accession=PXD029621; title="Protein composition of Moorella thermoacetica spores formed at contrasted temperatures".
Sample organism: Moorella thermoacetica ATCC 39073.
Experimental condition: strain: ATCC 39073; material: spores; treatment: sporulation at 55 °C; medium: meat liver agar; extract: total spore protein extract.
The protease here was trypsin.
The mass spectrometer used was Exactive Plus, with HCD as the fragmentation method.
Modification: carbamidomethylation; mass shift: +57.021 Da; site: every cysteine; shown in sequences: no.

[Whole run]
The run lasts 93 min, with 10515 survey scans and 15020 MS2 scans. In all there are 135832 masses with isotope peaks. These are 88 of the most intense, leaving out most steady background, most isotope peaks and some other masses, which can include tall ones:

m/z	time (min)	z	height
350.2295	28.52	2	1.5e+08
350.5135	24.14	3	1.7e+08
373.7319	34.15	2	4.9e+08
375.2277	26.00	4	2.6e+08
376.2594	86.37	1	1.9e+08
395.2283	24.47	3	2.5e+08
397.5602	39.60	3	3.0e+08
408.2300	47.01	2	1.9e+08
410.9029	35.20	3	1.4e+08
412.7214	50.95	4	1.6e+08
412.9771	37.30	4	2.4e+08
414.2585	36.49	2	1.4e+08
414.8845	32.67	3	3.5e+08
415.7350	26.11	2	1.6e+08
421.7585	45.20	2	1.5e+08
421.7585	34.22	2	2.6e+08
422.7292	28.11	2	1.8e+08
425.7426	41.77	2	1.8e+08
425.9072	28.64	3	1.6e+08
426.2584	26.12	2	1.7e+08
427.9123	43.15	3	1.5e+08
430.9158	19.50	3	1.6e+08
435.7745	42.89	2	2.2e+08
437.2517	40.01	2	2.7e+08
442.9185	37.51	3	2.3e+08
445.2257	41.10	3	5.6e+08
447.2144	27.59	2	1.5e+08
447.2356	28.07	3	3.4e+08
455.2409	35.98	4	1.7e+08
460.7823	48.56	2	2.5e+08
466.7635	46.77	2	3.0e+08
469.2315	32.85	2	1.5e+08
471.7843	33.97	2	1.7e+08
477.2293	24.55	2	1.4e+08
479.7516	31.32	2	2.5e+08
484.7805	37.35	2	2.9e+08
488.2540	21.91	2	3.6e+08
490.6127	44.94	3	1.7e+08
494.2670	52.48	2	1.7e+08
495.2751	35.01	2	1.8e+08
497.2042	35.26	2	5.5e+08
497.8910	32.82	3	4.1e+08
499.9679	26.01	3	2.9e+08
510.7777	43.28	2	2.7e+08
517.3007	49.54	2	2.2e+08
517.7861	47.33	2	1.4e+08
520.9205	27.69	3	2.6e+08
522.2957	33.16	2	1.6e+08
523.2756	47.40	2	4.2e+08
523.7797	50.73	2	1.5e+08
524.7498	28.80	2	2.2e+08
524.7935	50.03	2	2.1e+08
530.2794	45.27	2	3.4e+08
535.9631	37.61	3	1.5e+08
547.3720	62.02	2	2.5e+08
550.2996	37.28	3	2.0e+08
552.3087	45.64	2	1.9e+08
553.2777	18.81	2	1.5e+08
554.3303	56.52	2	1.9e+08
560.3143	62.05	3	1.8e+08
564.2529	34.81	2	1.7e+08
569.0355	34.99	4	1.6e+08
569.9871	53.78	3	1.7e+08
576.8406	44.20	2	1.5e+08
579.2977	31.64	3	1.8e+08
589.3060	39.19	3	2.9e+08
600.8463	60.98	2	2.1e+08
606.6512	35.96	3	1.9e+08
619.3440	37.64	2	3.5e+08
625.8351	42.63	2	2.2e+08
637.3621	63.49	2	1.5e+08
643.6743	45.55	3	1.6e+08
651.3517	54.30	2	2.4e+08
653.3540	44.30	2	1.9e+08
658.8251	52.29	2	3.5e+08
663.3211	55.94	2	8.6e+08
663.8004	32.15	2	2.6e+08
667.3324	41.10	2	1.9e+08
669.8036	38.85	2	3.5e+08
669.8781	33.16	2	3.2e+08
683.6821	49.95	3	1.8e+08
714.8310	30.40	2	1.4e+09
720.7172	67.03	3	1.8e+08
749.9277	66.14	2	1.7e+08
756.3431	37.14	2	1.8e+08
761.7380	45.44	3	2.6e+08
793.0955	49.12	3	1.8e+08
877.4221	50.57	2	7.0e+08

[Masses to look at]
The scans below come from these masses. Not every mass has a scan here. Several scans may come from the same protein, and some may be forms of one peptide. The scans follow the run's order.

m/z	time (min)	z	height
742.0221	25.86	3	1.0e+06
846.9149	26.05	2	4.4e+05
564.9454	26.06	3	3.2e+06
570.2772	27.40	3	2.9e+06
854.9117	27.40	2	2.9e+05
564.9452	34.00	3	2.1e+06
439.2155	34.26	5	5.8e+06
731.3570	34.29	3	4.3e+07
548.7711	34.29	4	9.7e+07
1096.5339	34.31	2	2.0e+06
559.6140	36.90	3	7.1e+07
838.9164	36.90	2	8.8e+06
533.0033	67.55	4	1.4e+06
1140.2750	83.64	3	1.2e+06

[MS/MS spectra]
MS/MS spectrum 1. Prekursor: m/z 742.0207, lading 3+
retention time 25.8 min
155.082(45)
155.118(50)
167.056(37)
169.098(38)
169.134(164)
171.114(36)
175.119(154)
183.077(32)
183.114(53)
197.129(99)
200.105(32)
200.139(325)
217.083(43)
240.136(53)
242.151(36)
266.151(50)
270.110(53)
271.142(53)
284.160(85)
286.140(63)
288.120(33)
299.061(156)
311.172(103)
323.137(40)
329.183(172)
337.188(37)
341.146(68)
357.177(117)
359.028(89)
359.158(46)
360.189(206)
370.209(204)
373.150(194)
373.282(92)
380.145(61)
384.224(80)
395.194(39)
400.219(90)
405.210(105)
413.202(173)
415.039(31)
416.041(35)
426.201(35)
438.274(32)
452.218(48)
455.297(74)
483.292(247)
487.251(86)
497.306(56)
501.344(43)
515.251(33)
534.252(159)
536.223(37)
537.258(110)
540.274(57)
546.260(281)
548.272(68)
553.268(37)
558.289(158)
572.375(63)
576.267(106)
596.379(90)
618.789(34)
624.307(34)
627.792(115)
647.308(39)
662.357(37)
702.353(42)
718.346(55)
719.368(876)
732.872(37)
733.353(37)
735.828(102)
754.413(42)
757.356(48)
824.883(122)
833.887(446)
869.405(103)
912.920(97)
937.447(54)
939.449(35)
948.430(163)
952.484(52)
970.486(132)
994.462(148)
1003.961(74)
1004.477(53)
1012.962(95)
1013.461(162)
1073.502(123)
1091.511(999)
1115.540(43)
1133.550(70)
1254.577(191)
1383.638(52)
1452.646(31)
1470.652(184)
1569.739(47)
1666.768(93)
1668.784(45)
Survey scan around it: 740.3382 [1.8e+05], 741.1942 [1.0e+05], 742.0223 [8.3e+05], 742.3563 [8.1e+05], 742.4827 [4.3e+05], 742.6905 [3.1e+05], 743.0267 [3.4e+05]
Putative IDs: {"AKEASAPVSEYPGW(+31.99)GKETER": 0.90}
Source protein: Corrinoid/iron-sulfur protein small subunit (acsD, Q07341)
Fragment ions: y1 175.119; y3 405.210; y4 534.252; y6 719.368; y6^2 360.189; y7 937.447; y8 994.462; y9 1091.511; y9^2 546.260; y10 1254.577; y10^2 627.792; y12 1470.652; y12^2 735.828; y14 1666.768; y14^2 833.887; y15^2 869.405; y16^2 912.920; y18^2 1012.962; y19^3 718.346; b2 200.139; b3 329.183; b4 400.219; b5 487.251; b6 558.289; b8 754.413; b10 970.486; b11 1133.550; y9-18 1073.502; y9-18^2 537.258; y10-18^2 618.789; y12-18 1452.646; y14-18^2 824.883; y18-18^2 1003.961; b2-17 183.114; b3-18 311.172; b6-18 540.274; b10-18 952.484; b11-18 1115.540; int(PG) 155.082; int(AP) 169.098; int(PV-28) 169.134; int(PV) 197.129; int(SE) 217.083; int(PVS-18) 266.151; int(EAS-18) 270.110; int(PVS) 284.160; int(EAS) 288.120; int(EASA) 359.158; int(PGW(+31.99)) 373.150; int(SEY) 380.145; int(PVSE) 413.202; int(PVSEY) 576.267; y18^2 isotope 1013.461

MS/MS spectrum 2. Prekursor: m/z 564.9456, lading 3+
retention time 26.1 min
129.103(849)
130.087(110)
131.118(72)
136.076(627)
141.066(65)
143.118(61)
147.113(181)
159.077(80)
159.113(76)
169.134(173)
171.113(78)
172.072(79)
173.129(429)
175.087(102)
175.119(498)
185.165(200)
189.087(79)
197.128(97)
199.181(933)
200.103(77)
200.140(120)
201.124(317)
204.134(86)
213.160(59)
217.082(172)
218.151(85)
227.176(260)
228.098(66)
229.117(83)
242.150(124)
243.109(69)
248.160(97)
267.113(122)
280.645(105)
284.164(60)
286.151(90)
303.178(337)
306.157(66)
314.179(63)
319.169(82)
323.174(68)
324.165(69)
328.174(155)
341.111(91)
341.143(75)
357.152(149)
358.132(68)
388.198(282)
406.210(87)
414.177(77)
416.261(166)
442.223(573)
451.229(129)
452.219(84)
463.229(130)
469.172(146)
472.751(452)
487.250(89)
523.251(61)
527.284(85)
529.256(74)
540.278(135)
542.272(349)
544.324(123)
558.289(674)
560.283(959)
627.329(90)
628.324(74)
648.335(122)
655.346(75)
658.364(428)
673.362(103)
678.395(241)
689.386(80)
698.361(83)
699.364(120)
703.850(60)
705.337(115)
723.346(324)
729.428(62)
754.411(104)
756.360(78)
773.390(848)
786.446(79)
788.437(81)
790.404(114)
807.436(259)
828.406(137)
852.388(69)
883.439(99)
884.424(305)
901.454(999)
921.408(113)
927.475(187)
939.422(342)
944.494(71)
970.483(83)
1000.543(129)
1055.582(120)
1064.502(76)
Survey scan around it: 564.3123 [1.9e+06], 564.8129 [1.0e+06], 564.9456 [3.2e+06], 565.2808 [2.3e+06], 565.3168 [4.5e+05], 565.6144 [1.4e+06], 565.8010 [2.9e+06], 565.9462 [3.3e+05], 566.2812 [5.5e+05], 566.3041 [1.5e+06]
Relative to scan 1, this peptide measures about 531.23 Da lighter. Recurring here: scan 1's b2, b5, b6, b8 and b10. Shifted by that mass, divided by the ion's charge: that scan's y8 to 463.229 (y4 here), y9 to 560.283 (y5 here), y9^2 to 280.645 (y5^2 here), y10 to 723.346 (y6 here), y12 to 939.422 (y8 here).
Putative IDs: {"AKEASAPVSEYPGW(+15.99)GK": 0.90}
Source protein: Corrinoid/iron-sulfur protein small subunit (acsD, Q07341)
Fragment ions: y1 147.113; y2 204.134; y3 406.210; y4 463.229; y5 560.283; y5^2 280.645; y6 723.346; y7 852.388; y8 939.422; b2 200.140; b5 487.250; b6 558.289; b7 655.346; b7^2 328.174; b8 754.411; b10 970.483; y1-18 129.103; y1-17 130.087; y3-18 388.198; y8-18 921.408; b6-18 540.278; b7-18^2 319.169; int(PGW(+15.99)G) 414.177; imm. Y 136.076

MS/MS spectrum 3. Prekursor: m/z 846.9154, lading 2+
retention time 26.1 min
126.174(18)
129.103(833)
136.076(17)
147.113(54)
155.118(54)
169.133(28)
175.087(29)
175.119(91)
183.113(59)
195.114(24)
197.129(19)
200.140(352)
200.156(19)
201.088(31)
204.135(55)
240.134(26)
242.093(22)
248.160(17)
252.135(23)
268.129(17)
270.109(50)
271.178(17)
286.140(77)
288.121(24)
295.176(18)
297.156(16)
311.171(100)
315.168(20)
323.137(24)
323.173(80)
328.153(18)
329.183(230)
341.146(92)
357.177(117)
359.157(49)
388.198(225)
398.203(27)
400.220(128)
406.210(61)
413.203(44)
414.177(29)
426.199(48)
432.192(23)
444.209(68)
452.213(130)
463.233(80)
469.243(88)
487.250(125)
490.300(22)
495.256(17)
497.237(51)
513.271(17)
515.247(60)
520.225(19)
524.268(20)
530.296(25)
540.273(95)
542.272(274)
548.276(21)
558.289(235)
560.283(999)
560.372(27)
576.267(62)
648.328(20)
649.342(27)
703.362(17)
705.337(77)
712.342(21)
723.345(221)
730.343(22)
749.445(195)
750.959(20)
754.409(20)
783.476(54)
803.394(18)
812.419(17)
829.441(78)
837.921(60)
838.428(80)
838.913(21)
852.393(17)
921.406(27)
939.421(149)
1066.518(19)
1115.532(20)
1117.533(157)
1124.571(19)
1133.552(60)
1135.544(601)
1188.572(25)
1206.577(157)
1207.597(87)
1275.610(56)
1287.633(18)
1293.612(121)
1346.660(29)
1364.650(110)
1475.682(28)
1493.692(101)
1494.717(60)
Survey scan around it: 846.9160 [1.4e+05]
The same neutral mass as scan 2, in a different charge state and at about the same time. The peaks in common include that scan's y1, y2, y3, y4, y5, y6, y7 and y8.
Putative IDs: {"AKEASAPVSEYPGW(+15.99)GK": 0.90}
Source protein: Corrinoid/iron-sulfur protein small subunit (acsD, Q07341)
Fragment ions: y1 147.113; y2 204.135; y3 406.210; y4 463.233; y5 560.283; y6 723.345; y7 852.393; y8 939.421; y10 1135.544; y11 1206.577; y12 1293.612; y13 1364.650; y14 1493.692; b2 200.140; b3 329.183; b4 400.220; b5 487.250; b6 558.289; b8 754.409; b11 1133.552; b13 1287.633; y1-18 129.103; y3-18 388.198; y8-18 921.406; y10-18 1117.533; y11-18 1188.572; y12-18 1275.610; y14-18 1475.682; b2-17 183.113; b3-18 311.171; b5-18 469.243; b6-18 540.273; b11-18 1115.532; a6 530.296; int(PV-28) 169.133; int(PV) 197.129; int(EA) 201.088; int(EAS-18) 270.109; int(EAS) 288.121; int(EASA) 359.157; int(PVSE) 413.203; int(PGW(+15.99)G) 414.177; int(PVSEY) 576.267; imm. Y 136.076

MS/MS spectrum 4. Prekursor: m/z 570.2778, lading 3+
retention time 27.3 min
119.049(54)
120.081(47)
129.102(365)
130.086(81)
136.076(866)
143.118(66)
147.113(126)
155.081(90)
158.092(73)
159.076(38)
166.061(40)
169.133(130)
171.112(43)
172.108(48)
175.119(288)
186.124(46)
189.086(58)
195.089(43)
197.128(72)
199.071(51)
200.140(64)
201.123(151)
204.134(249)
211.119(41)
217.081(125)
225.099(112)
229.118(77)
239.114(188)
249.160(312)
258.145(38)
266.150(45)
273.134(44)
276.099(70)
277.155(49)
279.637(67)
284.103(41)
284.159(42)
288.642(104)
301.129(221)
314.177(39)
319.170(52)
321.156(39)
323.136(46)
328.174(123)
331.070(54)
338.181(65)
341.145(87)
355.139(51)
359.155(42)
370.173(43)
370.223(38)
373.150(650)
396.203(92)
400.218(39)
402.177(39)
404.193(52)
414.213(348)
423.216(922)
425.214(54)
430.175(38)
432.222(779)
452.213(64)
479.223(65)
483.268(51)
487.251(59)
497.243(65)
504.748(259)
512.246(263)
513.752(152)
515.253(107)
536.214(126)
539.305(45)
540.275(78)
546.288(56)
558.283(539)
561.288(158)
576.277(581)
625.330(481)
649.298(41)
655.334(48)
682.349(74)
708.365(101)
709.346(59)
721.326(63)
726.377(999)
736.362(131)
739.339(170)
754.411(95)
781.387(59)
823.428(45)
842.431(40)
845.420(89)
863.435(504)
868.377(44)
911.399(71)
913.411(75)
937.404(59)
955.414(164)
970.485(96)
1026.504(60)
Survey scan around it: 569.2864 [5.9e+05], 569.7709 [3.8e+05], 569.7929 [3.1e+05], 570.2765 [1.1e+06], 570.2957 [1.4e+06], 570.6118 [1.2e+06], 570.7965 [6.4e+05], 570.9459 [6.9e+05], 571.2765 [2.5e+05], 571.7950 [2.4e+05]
Relative to scan 1, the neutral mass is about 515.23 Da lighter. Recurring here: scan 1's b2, b4, b5, b6, b8 and b10. Moved by the same mass, divided by the ion's charge: scan 1's y6 to 204.134 (y2 here), y8 to 479.223 (y4 here), y9 to 576.277 (y5 here), y9^2 to 288.642 (y5^2 here), y10 to 739.339 (y6 here).
Putative IDs: {"AKEASAPVSEYPGW(+31.99)GK": 0.90}
Source protein: Corrinoid/iron-sulfur protein small subunit (acsD, Q07341)
Fragment ions: y1 147.113; y2 204.134; y4 479.223; y5 576.277; y5^2 288.642; y6 739.339; y6^2 370.173; y7 868.377; y8 955.414; b2 200.140; b4 400.218; b5 487.251; b6 558.283; b7 655.334; b7^2 328.174; b8 754.411; b10 970.485; y1-18 129.102; y1-17 130.086; y2-18 186.124; y3-18 404.193; y8-18 937.404; b6-18 540.275; b7-18^2 319.170; b9-18 823.428; int(PVS-18) 266.150; int(PVS) 284.159; int(EASA) 359.155; int(PGW(+31.99)) 373.150; int(PGW(+31.99)G) 430.175; int(YPGW(+31.99)) 536.214; imm. Y 136.076

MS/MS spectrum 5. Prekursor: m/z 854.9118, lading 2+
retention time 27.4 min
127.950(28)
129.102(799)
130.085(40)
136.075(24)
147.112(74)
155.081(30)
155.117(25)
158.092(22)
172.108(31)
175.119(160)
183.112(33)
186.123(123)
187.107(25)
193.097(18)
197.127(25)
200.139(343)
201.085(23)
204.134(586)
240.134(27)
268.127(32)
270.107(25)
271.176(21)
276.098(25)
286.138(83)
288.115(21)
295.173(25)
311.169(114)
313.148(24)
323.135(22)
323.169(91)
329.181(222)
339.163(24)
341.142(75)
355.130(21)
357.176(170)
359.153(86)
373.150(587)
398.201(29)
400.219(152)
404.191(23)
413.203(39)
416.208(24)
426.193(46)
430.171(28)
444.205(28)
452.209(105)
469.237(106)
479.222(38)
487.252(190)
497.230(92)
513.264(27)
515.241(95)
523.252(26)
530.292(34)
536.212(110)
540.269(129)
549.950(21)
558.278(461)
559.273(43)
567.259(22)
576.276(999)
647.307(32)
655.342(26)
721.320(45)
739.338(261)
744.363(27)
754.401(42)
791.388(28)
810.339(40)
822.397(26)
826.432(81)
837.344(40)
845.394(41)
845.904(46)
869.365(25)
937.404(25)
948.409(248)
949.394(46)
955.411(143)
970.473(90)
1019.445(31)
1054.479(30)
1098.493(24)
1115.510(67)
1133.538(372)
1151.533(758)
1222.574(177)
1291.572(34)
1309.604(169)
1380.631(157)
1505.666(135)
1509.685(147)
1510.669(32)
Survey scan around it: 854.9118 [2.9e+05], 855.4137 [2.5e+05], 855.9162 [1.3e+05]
The same neutral mass as scan 4, at another charge and at about the same time. The peaks in common include that scan's b8, b10, y1, y2, y4, y5, y6 and y8.
Putative IDs: {"AKEASAPVSEYPGW(+31.99)GK": 0.90}
Source protein: Corrinoid/iron-sulfur protein small subunit (acsD, Q07341)
Fragment ions: y1 147.112; y2 204.134; y4 479.222; y5 576.276; y6 739.338; y8 955.411; y9 1054.479; y10 1151.533; y11 1222.574; y12 1309.604; y13 1380.631; y14 1509.685; b2 200.139; b3 329.181; b4 400.219; b5 487.252; b6 558.278; b7 655.342; b8 754.401; b10 970.473; b11 1133.538; b14 1505.666; y1-18 129.102; y1-17 130.085; y2-18 186.123; y2-17 187.107; y3-18 404.191; y8-18 937.404; y10-18^2 567.259; y12-18 1291.572; b2-17 183.112; b3-18 311.169; b5-18 469.237; b6-18 540.269; a6 530.292; p-18^2 845.904; int(PG) 155.081; int(PV) 197.127; int(EA) 201.085; int(EAS-18) 270.107; int(GW(+31.99)) 276.098; int(EAS) 288.115; int(EASA) 359.153; int(PGW(+31.99)) 373.150; int(PVSE) 413.203; int(PGW(+31.99)G) 430.171; int(YPGW(+31.99)) 536.212; imm. Y 136.075

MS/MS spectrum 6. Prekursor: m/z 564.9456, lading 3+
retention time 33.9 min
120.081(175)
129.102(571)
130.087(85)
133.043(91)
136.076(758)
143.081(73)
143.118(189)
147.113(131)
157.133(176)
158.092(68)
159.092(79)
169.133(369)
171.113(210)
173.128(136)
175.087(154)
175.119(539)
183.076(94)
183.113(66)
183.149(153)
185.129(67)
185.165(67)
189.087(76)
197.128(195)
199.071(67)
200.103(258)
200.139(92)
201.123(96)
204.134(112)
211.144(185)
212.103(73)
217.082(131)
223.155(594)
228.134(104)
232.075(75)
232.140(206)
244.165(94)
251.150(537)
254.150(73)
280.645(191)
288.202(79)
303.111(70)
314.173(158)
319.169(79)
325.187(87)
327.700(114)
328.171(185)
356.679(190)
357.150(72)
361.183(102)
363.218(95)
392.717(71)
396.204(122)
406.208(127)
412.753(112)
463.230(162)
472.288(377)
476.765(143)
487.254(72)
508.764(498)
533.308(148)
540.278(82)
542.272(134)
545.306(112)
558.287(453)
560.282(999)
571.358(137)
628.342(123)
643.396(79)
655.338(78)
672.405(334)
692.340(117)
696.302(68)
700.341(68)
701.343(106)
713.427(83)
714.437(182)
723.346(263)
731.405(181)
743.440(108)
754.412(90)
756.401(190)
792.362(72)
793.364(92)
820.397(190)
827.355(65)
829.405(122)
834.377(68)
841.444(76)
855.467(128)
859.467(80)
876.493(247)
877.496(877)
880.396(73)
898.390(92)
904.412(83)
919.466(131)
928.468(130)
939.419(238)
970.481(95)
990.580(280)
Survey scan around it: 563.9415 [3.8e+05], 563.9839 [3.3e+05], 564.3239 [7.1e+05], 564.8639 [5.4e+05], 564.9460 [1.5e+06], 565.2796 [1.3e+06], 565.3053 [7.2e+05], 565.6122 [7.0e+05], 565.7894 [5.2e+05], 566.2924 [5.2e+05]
The same precursor as scan 2, but 8 min later. Recurring here: that scan's y1, y2, y3, y4, y5, y5^2, y6 and y8.
Putative IDs: {"AKEASAPVSEYPGW(+15.99)GK": 0.75, "other": 0.25}
Source protein: Corrinoid/iron-sulfur protein small subunit (acsD, Q07341), if the peptide is right
Fragment ions: y1 147.113; y2 204.134; y3 406.208; y4 463.230; y5 560.282; y5^2 280.645; y6 723.346; y8 939.419; b2 200.139; b5 487.254; b6 558.287; b7 655.338; b7^2 328.171; b8 754.412; b9 841.444; b10 970.481; y1-18 129.102; y1-17 130.087; y7-18 834.377; b2-17 183.113; b6-18 540.278; b7-18^2 319.169; imm. Y 136.076; imm. W 159.092

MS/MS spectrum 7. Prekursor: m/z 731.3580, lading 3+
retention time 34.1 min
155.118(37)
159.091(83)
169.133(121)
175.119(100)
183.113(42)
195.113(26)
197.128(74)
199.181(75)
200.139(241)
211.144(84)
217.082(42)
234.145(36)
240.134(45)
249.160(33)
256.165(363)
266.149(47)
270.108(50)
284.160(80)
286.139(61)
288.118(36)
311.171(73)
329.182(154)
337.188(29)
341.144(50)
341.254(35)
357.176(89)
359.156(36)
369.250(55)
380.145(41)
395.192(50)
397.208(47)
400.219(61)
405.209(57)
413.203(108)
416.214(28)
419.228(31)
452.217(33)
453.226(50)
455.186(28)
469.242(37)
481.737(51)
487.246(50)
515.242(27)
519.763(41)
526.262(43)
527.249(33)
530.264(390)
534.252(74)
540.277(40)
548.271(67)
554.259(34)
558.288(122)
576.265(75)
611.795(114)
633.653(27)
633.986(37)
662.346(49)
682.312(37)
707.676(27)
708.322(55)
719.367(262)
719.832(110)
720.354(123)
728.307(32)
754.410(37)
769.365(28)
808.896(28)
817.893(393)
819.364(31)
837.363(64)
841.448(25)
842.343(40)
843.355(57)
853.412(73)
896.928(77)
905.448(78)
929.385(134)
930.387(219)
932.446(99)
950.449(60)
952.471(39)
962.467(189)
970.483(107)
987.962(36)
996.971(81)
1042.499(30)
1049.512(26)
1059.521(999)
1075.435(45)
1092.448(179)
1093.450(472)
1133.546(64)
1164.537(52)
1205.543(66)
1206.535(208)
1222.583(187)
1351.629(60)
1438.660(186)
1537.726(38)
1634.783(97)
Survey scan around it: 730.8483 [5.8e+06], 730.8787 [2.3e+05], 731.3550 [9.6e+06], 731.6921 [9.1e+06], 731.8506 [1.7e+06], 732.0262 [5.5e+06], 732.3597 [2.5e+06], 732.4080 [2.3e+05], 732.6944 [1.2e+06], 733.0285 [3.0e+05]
Compared with scan 1, the neutral mass is about 31.99 Da lighter. Recurring here: that scan's b6, b8, b10, b11, y1, y3, y4 and y6. Moved by the same mass, divided by the ion's charge: scan 1's y7 to 905.448, y8 to 962.467, y9 to 1059.521, y9^2 to 530.264, y10 to 1222.583.
Putative IDs: {"AKEASAPVSEYPGWGKETER": 0.99}
Source protein: Corrinoid/iron-sulfur protein small subunit (acsD, Q07341)
Fragment ions: y1 175.119; y3 405.209; y4 534.252; y5 662.346; y6 719.367; y7 905.448; y7^2 453.226; y8 962.467; y8^2 481.737; y9 1059.521; y9^2 530.264; y10 1222.583; y10^2 611.795; y11 1351.629; y12 1438.660; y12^2 719.832; y13 1537.726; y13^2 769.365; y14 1634.783; y14^2 817.893; y15^2 853.412; y16^2 896.928; y17^2 932.446; y18^2 996.971; y19^3 707.676; b2 200.139; b3 329.182; b4 400.219; b5 487.246; b6 558.288; b8 754.410; b9 841.448; b10 970.483; b11 1133.546; y9-17 1042.499; y18-18^2 987.962; b2-17 183.113; b3-18 311.171; b5-18 469.242; b6-18 540.277; b10-18 952.471; int(PV-28) 169.133; int(PV) 197.128; int(SE) 217.082; int(PVS-18) 266.149; int(EAS-18) 270.108; int(PVS) 284.160; int(EAS) 288.118; int(EASA) 359.156; int(SEY) 380.145; int(PVSE) 413.203; int(KEAS) 416.214; int(PVSEY) 576.265; imm. W 159.091
Probable second peptide in the scan: AAIIYSNSDEYSK/2 at m/z 730.85, with y2 234.145; b3 256.165; b4 369.250; y3 397.208; y6 728.307; y8 929.385; y9 1092.448

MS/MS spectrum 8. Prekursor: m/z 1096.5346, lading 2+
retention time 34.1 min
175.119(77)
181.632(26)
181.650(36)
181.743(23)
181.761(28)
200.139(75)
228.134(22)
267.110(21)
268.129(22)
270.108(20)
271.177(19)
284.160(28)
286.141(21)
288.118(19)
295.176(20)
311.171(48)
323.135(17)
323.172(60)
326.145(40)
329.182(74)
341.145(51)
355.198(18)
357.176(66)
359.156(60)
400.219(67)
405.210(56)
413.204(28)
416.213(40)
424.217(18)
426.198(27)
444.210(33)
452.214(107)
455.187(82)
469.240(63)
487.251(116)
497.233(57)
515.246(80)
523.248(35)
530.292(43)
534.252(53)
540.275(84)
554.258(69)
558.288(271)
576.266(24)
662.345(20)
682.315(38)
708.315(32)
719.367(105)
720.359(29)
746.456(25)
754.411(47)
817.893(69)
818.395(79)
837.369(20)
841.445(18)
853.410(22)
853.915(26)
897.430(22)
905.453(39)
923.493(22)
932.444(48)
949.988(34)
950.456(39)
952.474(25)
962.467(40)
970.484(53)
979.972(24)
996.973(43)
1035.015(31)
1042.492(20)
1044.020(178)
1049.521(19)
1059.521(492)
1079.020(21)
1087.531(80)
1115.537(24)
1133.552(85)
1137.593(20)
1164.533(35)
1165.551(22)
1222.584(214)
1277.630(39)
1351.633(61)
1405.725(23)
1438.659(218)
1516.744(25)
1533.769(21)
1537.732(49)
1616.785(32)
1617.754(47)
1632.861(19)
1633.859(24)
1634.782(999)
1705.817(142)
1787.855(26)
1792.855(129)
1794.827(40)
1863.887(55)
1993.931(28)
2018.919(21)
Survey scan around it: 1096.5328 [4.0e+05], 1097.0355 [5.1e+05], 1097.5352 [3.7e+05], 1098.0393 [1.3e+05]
The same neutral mass as scan 7, in a different charge state and at about the same time. Shared peaks include that scan's y11, y12, y13, y14, y14^2, y15^2, y17^2 and y18^2.
Putative IDs: {"AKEASAPVSEYPGWGKETER": 0.99}
Source protein: Corrinoid/iron-sulfur protein small subunit (acsD, Q07341)
Fragment ions: y1 175.119; y3 405.210; y4 534.252; y5 662.345; y6 719.367; y7 905.453; y8 962.467; y9 1059.521; y10 1222.584; y11 1351.633; y12 1438.659; y13 1537.732; y14 1634.782; y14^2 817.893; y15 1705.817; y15^2 853.410; y16 1792.855; y17 1863.887; y17^2 932.444; y18^2 996.973; b2 200.139; b3 329.182; b4 400.219; b5 487.251; b6 558.288; b8 754.411; b9 841.445; b10 970.484; b11 1133.552; b17 1787.855; y9-17 1042.492; y14-18 1616.785; y14-17 1617.754; b3-18 311.171; b5-18 469.240; b6-18 540.275; b10-18 952.474; b11-18 1115.537; a6 530.292; p-18^2 1087.531; int(EAS-18) 270.108; int(PVS) 284.160; int(EAS) 288.118; int(SAPV) 355.198; int(EASA) 359.156; int(PVSE) 413.204; int(KEAS) 416.213; int(PVSEY) 576.266; y14^2 isotope 818.395; y15^2 isotope 853.915

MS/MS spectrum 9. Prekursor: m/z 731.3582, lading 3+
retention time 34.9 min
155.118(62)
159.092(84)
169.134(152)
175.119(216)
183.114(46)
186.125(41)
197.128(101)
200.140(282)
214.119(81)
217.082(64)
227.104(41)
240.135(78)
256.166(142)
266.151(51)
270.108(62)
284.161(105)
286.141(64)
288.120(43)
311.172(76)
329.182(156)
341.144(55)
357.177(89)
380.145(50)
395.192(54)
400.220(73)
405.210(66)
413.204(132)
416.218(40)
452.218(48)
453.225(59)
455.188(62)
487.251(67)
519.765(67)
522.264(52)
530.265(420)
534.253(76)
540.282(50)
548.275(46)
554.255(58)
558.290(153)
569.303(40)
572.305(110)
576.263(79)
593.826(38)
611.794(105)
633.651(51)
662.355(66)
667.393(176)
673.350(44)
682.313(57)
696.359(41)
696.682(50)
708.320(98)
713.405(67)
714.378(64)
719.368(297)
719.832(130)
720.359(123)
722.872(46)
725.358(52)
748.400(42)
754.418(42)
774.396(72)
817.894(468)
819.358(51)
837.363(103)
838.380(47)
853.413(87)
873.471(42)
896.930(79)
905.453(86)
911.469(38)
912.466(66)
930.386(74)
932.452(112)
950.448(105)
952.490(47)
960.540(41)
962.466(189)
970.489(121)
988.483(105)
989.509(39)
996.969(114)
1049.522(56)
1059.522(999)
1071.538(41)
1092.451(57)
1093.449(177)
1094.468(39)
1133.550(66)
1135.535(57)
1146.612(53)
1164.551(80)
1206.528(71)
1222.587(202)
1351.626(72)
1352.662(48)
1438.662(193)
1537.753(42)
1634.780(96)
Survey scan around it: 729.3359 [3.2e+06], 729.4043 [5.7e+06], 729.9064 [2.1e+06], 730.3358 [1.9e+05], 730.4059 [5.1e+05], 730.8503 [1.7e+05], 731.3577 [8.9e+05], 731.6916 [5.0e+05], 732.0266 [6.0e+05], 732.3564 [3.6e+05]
Same precursor as scan 7. Shared peaks include that scan's y12, y12^2, y14, y14^2, y15^2, y16^2, y17^2 and y18^2.
Putative IDs: {"AKEASAPVSEYPGWGKETER": 0.99}
Source protein: Corrinoid/iron-sulfur protein small subunit (acsD, Q07341)
Fragment ions: y1 175.119; y3 405.210; y4 534.253; y5 662.355; y6 719.368; y7 905.453; y7^2 453.225; y8 962.466; y9 1059.522; y9^2 530.265; y10 1222.587; y10^2 611.794; y11 1351.626; y12 1438.662; y12^2 719.832; y14 1634.780; y14^2 817.894; y15^2 853.413; y16^2 896.930; y17^2 932.452; y18^2 996.969; b2 200.140; b3 329.182; b4 400.220; b5 487.251; b6 558.290; b8 754.418; b10 970.489; b11 1133.550; b2-17 183.114; b3-18 311.172; b6-18 540.282; p-18^3 725.358; int(PV-28) 169.134; int(GK) 186.125; int(PV) 197.128; int(SE) 217.082; int(PVS-18) 266.151; int(EAS-18) 270.108; int(PVS) 284.161; int(EAS) 288.120; int(SEY) 380.145; int(PVSE) 413.204; int(PVSEY) 576.263; imm. W 159.092

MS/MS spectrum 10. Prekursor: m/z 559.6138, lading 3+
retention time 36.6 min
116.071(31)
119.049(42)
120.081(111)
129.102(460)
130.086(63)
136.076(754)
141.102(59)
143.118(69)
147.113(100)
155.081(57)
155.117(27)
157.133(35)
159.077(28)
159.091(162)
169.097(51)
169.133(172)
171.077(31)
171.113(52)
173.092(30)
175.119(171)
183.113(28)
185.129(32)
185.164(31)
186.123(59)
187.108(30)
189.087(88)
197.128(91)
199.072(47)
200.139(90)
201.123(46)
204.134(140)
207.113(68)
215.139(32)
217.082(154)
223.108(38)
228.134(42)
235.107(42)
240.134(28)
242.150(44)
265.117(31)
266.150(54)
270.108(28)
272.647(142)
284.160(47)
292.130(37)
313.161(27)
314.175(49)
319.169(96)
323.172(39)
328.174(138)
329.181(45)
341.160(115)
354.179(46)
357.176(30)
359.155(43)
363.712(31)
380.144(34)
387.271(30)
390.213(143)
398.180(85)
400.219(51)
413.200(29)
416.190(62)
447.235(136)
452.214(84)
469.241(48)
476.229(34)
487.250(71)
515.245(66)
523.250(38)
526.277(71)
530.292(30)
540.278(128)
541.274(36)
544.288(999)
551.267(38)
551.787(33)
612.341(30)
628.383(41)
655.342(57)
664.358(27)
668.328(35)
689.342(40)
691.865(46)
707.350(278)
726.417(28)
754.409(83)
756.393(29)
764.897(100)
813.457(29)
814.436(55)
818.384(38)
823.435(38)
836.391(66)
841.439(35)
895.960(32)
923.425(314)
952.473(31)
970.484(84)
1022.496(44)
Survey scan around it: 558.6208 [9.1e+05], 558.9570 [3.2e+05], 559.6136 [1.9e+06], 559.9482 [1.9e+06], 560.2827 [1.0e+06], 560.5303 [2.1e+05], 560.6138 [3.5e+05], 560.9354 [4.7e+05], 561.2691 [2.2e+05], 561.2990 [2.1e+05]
Compared with scan 2, the neutral mass is about 16.00 Da lighter. Shared peaks include that scan's b2, b5, b7, b7^2, b8, b10, y1 and y2. Shifted by that mass, divided by the ion's charge: that scan's y3 to 390.213, y4 to 447.235, y5 to 544.288, y5^2 to 272.647, y6 to 707.350.
Putative IDs: {"AKEASAPVSEYPGWGK": 0.99}
Source protein: Corrinoid/iron-sulfur protein small subunit (acsD, Q07341)
Fragment ions: y1 147.113; y2 204.134; y3 390.213; y4 447.235; y5 544.288; y5^2 272.647; y6 707.350; y6^2 354.179; y7 836.391; y8 923.425; y9 1022.496; b2 200.139; b3 329.181; b4 400.219; b5 487.250; b7 655.342; b7^2 328.174; b8 754.409; b9 841.439; b10 970.484; y1-18 129.102; y1-17 130.086; y2-18 186.123; y2-17 187.108; y7-18 818.384; y10-18^2 551.267; b2-17 183.113; b5-18 469.241; b6-18 540.278; b7-18^2 319.169; b9-18 823.435; b10-18 952.473; a8 726.417; int(AP-28) 141.102; int(PG) 155.081; int(AS) 159.077; int(AP) 169.097; int(PV-28) 169.133; int(SE-28) 189.087; int(PV) 197.128; int(SE-18) 199.072; int(SE) 217.082; int(PVS-18) 266.150; int(PVS) 284.160; int(PGW) 341.160; int(EASA) 359.155; int(SEY) 380.144; int(PGWG) 398.180; int(PVSE) 413.200; imm. Y 136.076; imm. W 159.091

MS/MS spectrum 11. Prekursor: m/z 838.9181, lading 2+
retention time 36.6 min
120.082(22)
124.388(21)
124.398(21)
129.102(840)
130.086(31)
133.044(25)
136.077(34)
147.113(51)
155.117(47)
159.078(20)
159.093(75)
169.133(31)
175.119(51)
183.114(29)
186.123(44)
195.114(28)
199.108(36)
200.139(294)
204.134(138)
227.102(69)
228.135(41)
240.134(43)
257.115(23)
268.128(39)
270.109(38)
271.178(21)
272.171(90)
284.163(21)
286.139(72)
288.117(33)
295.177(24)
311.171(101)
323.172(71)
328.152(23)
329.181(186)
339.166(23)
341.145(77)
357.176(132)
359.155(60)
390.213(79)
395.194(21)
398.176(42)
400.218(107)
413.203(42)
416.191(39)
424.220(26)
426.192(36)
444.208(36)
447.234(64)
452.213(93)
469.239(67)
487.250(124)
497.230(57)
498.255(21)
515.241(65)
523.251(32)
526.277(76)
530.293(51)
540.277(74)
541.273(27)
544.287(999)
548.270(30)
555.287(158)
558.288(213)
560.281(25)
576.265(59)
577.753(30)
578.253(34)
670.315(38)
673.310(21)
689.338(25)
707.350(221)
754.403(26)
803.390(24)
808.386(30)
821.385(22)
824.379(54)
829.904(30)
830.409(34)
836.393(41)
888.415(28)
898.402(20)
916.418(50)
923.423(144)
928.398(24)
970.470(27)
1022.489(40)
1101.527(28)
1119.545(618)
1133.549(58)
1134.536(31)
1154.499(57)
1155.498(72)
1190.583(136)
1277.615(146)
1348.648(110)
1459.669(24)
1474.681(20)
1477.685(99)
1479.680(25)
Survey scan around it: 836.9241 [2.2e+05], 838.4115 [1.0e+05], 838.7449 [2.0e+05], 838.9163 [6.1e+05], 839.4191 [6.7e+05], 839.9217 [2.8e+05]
The same neutral mass as scan 10, at another charge and at about the same time. Recurring here: scan 10's y2, y3, y4, y5, y6, y7, y8 and y9.
Putative IDs: {"AKEASAPVSEYPGWGK": 0.99}
Source protein: Corrinoid/iron-sulfur protein small subunit (acsD, Q07341)
Fragment ions: y1 147.113; y2 204.134; y3 390.213; y4 447.234; y5 544.287; y6 707.350; y7 836.393; y8 923.423; y9 1022.489; y10 1119.545; y10^2 560.281; y11 1190.583; y12 1277.615; y13 1348.648; y14 1477.685; y15^2 803.390; b2 200.139; b3 329.181; b4 400.218; b5 487.250; b6 558.288; b8 754.403; b11 1133.549; y1-18 129.102; y1-17 130.086; y2-18 186.123; y10-18 1101.527; b2-17 183.114; b3-18 311.171; b5-18 469.239; b6-18 540.277; a6 530.293; p-18^2 829.904; p-17^2 830.409; int(AS) 159.078; int(EAS-18) 270.109; int(EAS) 288.117; int(EASA) 359.155; int(PVSE) 413.203; int(PVSEY) 576.265; imm. Y 136.077; imm. W 159.093

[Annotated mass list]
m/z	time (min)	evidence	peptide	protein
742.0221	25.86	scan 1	AKEASAPVSEYPGW(+31.99)GKETER	acsD
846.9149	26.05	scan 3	AKEASAPVSEYPGW(+15.99)GK	acsD
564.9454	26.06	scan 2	AKEASAPVSEYPGW(+15.99)GK	acsD
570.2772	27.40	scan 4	AKEASAPVSEYPGW(+31.99)GK	acsD
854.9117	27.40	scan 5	AKEASAPVSEYPGW(+31.99)GK	acsD
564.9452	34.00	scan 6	AKEASAPVSEYPGW(+15.99)GK (uncertain)	acsD, if the peptide is right
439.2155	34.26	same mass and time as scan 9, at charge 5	AKEASAPVSEYPGWGKETER	acsD
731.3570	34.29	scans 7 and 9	AKEASAPVSEYPGWGKETER	acsD
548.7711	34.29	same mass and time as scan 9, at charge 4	AKEASAPVSEYPGWGKETER	acsD
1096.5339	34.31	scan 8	AKEASAPVSEYPGWGKETER	acsD
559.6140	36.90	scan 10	AKEASAPVSEYPGWGK	acsD
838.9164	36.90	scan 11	AKEASAPVSEYPGWGK	acsD
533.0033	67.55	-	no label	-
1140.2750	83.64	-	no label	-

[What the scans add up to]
- Scans 1, 2, 3, 4, 5, 7, 8, 9, 10 and 11: 2 peptides of Corrinoid/iron-sulfur protein small subunit (acsD, Q07341). These scans cover residues 260-279 of its 323 residues. Scan 6 may belong here too.